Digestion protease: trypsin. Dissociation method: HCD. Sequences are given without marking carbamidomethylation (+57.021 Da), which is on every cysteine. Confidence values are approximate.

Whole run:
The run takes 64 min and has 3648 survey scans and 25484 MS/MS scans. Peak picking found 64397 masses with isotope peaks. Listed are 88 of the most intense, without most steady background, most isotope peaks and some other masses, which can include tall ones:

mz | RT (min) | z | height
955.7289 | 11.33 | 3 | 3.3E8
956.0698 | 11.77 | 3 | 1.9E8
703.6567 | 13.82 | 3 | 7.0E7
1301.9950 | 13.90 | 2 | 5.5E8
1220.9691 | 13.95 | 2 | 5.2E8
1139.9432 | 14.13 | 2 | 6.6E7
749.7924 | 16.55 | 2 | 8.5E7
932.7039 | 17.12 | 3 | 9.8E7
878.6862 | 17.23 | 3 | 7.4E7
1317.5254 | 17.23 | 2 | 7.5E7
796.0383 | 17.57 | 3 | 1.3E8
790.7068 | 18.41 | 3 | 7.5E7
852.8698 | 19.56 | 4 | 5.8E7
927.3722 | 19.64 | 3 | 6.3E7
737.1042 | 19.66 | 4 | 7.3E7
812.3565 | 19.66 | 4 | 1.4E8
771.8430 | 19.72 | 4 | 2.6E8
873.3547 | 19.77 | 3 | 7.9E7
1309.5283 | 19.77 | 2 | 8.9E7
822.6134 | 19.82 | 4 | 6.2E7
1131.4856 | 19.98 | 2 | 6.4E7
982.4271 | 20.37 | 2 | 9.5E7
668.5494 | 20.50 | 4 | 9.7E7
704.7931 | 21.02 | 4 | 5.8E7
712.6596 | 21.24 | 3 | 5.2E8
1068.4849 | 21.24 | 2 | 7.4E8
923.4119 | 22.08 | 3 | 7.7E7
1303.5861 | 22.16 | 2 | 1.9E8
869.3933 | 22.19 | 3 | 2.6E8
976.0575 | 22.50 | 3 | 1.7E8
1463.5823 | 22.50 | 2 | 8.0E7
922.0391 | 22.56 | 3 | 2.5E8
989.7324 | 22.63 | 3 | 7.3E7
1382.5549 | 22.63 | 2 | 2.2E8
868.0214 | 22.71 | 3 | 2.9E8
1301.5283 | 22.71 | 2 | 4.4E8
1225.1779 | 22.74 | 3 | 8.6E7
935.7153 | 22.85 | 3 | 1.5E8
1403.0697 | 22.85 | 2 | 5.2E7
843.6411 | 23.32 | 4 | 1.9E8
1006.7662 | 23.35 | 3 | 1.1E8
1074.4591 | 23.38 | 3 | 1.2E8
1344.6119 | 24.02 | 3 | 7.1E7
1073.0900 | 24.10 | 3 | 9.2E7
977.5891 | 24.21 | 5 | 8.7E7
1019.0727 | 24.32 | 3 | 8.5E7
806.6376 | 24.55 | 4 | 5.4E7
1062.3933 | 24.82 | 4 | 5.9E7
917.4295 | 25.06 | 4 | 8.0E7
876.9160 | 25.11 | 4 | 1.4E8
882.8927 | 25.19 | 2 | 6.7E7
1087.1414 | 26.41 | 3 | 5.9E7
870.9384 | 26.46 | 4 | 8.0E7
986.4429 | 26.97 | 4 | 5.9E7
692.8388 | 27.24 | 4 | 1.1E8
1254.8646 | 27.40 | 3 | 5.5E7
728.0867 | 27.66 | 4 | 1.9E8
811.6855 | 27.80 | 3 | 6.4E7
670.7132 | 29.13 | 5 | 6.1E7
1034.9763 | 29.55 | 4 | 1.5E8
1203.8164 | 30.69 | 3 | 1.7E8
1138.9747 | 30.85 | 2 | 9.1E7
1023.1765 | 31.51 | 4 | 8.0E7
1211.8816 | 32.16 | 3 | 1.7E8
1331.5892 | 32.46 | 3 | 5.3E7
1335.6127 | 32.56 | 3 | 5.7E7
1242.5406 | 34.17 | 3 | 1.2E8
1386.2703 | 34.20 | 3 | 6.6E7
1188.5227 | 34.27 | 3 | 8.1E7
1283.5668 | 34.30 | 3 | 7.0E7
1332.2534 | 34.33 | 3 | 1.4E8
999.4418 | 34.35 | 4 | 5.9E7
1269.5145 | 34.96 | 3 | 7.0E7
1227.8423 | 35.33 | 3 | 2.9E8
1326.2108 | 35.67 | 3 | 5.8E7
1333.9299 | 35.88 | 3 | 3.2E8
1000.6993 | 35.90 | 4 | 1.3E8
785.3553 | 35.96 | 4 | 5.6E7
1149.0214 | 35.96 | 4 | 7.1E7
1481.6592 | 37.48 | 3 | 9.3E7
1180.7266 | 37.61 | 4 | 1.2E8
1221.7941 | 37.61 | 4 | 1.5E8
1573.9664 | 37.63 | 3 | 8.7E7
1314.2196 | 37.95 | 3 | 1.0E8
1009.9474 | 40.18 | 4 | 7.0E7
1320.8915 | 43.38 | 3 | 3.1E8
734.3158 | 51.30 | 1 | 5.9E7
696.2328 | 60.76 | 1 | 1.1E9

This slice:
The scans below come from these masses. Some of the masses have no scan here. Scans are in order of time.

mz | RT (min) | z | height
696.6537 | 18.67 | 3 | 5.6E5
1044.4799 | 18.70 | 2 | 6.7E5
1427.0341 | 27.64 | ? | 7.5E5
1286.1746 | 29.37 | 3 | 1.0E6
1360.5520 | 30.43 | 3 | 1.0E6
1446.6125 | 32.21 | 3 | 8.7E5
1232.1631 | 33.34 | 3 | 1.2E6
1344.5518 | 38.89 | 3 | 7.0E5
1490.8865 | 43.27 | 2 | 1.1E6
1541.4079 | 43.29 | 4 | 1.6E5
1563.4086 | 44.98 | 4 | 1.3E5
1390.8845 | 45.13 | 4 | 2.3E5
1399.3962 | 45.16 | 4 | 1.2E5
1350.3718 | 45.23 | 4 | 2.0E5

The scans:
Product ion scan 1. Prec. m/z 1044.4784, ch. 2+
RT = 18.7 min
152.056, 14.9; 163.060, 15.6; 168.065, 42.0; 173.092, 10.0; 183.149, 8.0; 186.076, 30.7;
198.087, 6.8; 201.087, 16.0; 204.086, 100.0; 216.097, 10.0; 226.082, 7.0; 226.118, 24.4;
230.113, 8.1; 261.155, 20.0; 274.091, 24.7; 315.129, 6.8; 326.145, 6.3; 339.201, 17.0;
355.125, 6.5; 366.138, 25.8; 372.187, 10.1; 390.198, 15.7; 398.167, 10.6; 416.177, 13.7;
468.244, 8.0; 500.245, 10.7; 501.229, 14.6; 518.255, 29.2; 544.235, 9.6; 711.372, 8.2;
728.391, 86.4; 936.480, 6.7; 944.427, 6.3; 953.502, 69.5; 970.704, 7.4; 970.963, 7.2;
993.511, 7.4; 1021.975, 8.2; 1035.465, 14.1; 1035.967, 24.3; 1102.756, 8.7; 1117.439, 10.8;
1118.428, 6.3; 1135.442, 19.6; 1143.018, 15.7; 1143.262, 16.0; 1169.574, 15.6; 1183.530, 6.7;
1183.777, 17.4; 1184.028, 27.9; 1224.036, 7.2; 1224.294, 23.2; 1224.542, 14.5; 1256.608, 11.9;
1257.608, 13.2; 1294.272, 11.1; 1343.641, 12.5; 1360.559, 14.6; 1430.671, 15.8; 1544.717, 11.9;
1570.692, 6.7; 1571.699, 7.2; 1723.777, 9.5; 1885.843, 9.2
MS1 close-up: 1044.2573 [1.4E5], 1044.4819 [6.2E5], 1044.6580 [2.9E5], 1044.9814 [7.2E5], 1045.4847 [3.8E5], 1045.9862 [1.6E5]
Explained peaks: {"728.39": "y6", "953.50": "y8", "518.26": "y4", "226.12": "internal PQ", "1035.97": "prec-NH3^2", "261.16": "y2", "1135.44": "b11", "339.20": "internal QPI", "201.09": "b2", "1430.67": "y13", "390.20": "y3", "1169.57": "y10", "1360.56": "b13", "501.23": "y4-NH3", "1035.47": "prec-H2O^2", "416.18": "b4", "1257.61": "y11 13C", "1343.64": "y12", "1544.72": "y14", "1256.61": "y11", "1117.44": "b11-H2O", "500.25": "y4-H2O", "398.17": "b4-H2O", "372.19": "y3-H2O", "216.10": "internal NT", "173.09": "a2", "544.24": "b5", "711.37": "y6-NH3", "230.11": "internal TQ", "468.24": "internal PIQE", "1571.70": "b15 13C", "198.09": "internal NT-H2O", "315.13": "b3", "936.48": "y8-NH3", "1570.69": "b15", "1118.43": "b11-NH3", "944.43": "y17^2"}
Putative IDs:
- AENTQNSSSSEPQPIQENK | very strong

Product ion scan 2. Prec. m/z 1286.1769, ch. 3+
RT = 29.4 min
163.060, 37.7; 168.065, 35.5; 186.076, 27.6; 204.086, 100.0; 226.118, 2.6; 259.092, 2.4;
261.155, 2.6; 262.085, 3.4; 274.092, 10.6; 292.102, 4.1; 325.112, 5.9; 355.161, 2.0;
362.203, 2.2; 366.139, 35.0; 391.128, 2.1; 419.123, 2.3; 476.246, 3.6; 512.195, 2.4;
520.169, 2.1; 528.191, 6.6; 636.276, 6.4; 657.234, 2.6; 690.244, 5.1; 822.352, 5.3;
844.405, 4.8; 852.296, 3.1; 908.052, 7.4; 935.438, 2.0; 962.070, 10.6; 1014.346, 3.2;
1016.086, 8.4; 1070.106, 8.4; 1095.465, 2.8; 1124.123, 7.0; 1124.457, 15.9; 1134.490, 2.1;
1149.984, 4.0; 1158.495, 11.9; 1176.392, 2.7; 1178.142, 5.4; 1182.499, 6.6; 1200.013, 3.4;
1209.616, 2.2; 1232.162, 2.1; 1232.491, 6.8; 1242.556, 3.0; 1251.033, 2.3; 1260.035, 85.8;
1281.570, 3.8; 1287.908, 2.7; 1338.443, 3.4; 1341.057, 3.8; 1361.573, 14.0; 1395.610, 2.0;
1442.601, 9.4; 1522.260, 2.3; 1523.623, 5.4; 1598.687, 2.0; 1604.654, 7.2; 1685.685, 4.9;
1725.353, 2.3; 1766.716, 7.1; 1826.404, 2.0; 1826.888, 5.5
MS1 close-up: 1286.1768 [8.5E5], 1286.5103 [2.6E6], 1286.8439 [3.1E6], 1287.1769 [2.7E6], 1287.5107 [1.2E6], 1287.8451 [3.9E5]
Explained peaks: {"204.09": "HexNAc oxonium", "1260.04": "Y1^2", "168.07": "HexNAc-2H2O oxonium", "366.14": "HexHexNAc oxonium", "186.08": "HexNAc-H2O oxonium", "1361.57": "Y2^2", "1158.50": "Y0^2", "962.07": "Y3^3", "1442.60": "Y3^2", "1016.09": "Y4^3", "1070.11": "Y5^3", "908.05": "Y2^3", "1604.65": "Y5^2", "528.19": "Hex2HexNAc oxonium", "1182.50": "y9", "636.28": "y5", "1523.62": "Y4^2", "822.35": "y6", "1281.57": "y10", "476.25": "y4", "262.09": "b2", "1095.47": "y8", "261.16": "y2", "259.09": "internal EE", "419.12": "internal CEE", "362.20": "y3", "391.13": "b3", "1134.49": "b9", "520.17": "b4", "1395.61": "y11", "935.44": "y7"}
Putative IDs:
- TCEECLKNVSCLWCNTNK, glycosylated (about 1541 Da of glycan, composition uncertain) | strong

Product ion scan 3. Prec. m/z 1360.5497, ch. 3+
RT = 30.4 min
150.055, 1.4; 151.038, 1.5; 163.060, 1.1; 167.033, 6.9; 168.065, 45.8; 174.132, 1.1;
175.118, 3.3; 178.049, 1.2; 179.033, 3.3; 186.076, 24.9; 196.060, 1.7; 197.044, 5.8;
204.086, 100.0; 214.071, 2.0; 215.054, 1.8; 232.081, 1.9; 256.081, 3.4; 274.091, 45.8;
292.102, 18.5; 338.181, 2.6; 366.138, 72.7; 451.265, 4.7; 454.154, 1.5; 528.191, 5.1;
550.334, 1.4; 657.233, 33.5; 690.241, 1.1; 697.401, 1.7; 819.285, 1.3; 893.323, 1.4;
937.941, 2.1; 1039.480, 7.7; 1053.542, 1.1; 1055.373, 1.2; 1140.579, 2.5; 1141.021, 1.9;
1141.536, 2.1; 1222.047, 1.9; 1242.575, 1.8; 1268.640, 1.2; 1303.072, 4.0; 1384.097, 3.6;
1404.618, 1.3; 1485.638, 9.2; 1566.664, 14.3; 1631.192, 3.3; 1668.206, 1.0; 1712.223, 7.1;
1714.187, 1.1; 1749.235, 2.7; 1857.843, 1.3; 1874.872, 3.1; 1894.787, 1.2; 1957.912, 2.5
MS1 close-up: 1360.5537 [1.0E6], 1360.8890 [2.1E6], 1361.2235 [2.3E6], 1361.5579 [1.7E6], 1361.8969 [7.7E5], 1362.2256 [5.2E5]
Explained peaks: {"204.09": "HexNAc oxonium", "366.14": "HexHexNAc oxonium", "274.09": "NeuAc-H2O oxonium", "168.07": "HexNAc-2H2O oxonium", "657.23": "HexHexNAcNeuAc oxonium", "186.08": "HexNAc-H2O oxonium", "292.10": "NeuAc oxonium", "1039.48": "Y1^2", "528.19": "Hex2HexNAc oxonium", "451.27": "y3", "1303.07": "Y4^2", "1384.10": "Y5^2", "175.12": "y1", "1874.87": "Y0", "338.18": "y2", "1140.58": "y9", "937.94": "Y0^2", "1222.05": "Y3^2", "1141.02": "Y2^2", "697.40": "y5", "550.33": "y4", "1268.64": "y10", "1053.54": "y8"}
Putative IDs:
- YNSQN[+2204.7724]QSNNQFVLYR | strong

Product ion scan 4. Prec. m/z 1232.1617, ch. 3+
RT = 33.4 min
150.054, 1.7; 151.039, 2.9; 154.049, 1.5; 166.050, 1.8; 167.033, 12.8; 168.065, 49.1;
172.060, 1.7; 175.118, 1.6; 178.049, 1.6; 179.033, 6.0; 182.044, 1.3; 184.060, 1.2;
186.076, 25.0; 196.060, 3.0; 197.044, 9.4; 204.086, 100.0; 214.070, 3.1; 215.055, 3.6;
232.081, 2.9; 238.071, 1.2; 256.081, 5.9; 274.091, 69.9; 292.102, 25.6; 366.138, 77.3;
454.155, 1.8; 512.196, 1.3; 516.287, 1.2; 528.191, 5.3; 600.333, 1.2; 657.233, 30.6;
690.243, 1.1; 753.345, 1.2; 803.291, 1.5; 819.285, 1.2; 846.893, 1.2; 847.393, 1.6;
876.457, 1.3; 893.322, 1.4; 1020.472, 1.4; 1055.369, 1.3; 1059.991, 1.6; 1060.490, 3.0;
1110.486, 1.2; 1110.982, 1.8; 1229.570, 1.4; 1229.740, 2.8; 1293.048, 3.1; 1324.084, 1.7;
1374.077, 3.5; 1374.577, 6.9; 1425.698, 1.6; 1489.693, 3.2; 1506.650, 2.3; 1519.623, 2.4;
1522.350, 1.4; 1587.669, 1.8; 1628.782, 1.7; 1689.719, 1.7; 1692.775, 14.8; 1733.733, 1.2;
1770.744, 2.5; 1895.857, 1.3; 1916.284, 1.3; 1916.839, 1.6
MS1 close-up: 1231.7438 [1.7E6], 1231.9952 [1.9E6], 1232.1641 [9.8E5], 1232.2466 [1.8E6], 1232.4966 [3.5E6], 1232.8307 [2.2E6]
Explained peaks: -
Putative IDs: unidentified

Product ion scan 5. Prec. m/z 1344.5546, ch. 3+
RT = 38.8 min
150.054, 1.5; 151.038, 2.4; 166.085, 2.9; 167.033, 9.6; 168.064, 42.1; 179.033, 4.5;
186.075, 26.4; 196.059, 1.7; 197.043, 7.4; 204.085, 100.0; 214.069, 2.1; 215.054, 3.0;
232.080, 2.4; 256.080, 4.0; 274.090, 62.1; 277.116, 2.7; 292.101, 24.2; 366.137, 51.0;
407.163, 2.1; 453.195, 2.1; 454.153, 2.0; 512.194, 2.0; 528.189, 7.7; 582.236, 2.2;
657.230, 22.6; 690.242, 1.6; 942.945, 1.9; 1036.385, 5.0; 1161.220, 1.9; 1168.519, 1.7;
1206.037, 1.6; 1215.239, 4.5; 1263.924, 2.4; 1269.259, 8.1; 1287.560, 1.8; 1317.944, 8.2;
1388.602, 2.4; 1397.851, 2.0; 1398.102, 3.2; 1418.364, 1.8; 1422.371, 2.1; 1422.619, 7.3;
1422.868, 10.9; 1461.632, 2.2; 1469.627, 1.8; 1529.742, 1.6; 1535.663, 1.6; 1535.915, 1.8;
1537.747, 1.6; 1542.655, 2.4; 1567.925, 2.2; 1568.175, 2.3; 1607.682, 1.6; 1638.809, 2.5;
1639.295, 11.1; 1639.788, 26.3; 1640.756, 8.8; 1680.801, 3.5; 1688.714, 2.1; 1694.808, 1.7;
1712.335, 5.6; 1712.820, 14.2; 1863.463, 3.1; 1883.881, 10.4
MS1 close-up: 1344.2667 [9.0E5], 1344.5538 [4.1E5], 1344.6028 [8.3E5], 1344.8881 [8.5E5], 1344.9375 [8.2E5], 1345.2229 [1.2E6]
Explained peaks: -
Putative IDs: none found

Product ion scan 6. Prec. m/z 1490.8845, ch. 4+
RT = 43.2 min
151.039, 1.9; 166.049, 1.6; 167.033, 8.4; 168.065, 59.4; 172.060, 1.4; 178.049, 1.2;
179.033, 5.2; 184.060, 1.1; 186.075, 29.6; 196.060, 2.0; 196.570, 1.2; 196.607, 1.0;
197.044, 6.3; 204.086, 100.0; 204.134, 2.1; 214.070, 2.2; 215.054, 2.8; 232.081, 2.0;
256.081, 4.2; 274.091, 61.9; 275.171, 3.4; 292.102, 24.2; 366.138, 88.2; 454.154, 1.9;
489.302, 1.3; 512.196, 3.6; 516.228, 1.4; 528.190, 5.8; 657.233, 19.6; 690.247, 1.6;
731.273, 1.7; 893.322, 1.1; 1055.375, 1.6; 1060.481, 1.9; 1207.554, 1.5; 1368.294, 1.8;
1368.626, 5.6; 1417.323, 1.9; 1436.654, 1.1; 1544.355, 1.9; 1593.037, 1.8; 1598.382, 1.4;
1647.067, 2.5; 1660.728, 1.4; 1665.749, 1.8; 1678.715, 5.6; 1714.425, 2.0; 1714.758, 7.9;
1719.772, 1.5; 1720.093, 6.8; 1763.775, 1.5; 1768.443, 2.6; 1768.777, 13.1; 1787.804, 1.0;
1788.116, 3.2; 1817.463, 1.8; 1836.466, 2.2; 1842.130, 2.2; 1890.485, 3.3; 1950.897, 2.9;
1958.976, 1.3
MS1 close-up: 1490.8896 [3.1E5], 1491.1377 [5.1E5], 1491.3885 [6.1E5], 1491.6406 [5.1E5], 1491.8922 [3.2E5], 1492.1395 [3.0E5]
Explained peaks: -
Putative IDs: no peptide assigned

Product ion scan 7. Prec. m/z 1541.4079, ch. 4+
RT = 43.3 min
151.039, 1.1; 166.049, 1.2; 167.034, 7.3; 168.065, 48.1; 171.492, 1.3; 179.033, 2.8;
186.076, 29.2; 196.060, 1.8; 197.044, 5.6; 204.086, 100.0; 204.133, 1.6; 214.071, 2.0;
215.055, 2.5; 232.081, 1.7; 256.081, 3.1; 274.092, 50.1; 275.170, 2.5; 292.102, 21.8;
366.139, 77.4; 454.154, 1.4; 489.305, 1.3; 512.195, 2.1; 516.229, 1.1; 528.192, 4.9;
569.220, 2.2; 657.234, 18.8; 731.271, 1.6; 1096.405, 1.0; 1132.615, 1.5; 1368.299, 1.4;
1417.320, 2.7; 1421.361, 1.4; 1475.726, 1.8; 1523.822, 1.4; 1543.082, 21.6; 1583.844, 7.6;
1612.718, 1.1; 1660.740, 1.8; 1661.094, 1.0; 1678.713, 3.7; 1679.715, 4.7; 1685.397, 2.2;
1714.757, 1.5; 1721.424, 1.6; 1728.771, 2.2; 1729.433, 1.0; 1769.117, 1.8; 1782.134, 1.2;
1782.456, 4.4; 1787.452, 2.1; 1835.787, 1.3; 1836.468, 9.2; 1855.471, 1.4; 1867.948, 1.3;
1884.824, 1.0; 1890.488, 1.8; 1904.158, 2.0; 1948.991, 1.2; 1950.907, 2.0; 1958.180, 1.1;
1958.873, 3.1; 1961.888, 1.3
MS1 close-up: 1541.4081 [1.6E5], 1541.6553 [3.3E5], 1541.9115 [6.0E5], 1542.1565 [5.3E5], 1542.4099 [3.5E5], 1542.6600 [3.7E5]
Explained peaks: -
Putative IDs: no reliable match

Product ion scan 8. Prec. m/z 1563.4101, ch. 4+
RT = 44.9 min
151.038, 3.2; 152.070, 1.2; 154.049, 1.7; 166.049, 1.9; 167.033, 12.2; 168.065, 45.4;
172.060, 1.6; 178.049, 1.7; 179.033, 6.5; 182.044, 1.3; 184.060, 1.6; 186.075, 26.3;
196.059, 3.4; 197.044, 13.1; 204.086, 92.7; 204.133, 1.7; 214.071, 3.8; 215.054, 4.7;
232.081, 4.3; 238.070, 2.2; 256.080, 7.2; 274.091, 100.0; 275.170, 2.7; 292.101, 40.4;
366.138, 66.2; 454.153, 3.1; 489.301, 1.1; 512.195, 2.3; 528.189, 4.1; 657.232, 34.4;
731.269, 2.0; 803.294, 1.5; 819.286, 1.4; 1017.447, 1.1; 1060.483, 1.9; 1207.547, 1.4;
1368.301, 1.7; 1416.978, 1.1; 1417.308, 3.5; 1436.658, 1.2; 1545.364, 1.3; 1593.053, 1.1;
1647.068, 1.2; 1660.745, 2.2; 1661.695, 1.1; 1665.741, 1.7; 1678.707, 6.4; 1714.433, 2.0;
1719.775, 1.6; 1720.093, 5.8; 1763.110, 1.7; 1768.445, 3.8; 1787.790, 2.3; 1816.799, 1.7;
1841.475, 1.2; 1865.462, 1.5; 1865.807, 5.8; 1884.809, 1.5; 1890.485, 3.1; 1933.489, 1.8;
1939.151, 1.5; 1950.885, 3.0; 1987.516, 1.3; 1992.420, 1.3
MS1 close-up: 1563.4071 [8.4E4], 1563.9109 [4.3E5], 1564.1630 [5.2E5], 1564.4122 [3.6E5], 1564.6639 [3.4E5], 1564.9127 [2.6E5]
Explained peaks: -
Putative IDs: no confident match

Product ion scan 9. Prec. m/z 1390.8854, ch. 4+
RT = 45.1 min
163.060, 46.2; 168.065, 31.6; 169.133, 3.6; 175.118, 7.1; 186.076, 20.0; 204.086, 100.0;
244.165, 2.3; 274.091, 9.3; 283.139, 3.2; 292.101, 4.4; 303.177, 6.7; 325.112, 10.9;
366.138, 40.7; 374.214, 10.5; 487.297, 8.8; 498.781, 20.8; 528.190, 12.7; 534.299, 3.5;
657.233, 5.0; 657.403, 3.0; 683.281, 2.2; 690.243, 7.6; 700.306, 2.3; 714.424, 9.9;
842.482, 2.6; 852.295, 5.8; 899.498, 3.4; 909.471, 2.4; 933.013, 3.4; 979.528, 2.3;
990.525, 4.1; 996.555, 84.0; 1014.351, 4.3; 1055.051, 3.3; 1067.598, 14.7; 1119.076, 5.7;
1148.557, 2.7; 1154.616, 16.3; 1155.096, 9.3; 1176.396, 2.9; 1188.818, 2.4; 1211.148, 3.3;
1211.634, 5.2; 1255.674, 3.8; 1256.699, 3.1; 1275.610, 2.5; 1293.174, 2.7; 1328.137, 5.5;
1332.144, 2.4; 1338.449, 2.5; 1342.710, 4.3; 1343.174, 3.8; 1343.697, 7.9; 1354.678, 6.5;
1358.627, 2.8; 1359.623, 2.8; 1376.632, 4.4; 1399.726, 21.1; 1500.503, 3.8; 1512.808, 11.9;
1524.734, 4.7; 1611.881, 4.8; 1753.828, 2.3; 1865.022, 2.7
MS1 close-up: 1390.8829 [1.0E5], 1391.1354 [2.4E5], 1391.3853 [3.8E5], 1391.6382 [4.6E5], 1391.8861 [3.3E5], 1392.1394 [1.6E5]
Explained peaks: -
Putative IDs: unidentified

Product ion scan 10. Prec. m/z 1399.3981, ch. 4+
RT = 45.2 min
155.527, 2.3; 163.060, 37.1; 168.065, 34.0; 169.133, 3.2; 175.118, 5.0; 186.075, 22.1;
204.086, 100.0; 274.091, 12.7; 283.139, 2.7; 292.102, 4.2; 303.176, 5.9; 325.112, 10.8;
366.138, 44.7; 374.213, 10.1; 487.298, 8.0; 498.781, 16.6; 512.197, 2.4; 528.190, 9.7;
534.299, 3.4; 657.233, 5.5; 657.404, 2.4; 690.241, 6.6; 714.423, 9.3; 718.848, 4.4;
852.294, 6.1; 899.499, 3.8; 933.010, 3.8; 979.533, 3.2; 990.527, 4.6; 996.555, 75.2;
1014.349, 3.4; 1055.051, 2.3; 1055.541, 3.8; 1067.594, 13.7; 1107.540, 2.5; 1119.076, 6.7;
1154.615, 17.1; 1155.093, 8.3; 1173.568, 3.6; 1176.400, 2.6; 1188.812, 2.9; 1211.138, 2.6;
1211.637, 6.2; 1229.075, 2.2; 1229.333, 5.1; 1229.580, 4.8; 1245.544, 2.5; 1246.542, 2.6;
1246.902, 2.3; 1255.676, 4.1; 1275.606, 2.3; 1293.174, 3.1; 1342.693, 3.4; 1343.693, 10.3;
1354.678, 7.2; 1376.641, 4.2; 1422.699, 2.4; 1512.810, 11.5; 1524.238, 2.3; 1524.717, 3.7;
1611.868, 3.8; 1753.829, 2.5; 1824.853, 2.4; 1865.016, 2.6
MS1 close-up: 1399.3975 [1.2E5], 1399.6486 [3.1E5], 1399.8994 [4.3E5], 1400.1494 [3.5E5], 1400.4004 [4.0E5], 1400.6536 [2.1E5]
Explained peaks: -
Putative IDs: no reliable match

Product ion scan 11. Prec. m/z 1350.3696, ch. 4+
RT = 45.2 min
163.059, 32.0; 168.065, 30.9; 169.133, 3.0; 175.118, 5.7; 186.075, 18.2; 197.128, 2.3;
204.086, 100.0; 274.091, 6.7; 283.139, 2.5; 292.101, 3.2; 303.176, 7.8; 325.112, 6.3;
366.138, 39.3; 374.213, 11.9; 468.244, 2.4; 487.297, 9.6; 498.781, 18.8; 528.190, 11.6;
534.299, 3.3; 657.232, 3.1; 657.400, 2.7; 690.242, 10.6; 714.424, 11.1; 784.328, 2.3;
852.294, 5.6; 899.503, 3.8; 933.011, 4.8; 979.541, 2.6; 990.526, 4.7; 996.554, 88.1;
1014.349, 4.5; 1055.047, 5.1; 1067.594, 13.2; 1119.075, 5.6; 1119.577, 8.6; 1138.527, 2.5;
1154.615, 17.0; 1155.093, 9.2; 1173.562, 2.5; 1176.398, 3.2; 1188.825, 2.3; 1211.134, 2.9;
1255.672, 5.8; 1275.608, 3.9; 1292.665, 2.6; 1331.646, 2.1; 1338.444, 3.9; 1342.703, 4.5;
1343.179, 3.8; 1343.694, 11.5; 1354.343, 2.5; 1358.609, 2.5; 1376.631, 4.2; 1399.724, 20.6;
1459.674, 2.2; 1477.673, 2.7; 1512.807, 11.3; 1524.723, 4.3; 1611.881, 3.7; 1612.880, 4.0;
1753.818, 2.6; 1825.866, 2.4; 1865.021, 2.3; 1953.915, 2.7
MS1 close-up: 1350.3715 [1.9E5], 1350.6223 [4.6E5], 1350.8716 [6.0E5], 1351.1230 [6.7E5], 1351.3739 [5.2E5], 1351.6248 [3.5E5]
Explained peaks: -
Putative IDs: no confident match

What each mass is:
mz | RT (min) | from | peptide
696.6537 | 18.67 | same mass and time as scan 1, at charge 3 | AENTQNSSSSEPQPIQENK
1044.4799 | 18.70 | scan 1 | AENTQNSSSSEPQPIQENK
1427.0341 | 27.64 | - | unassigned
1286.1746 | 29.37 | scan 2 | TCEECLKNVSCLWCNTNK with an N-glycan of about 1541 Da, composition not settled
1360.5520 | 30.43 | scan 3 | YNSQN[+2204.7724]QSNNQFVLYR
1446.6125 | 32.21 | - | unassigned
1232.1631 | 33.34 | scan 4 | unassigned
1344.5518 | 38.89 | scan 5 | unassigned
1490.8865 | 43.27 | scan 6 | unassigned
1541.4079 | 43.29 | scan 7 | unassigned
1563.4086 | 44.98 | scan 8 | unassigned
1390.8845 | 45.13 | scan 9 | unassigned
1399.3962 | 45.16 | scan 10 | unassigned
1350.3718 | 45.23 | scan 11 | unassigned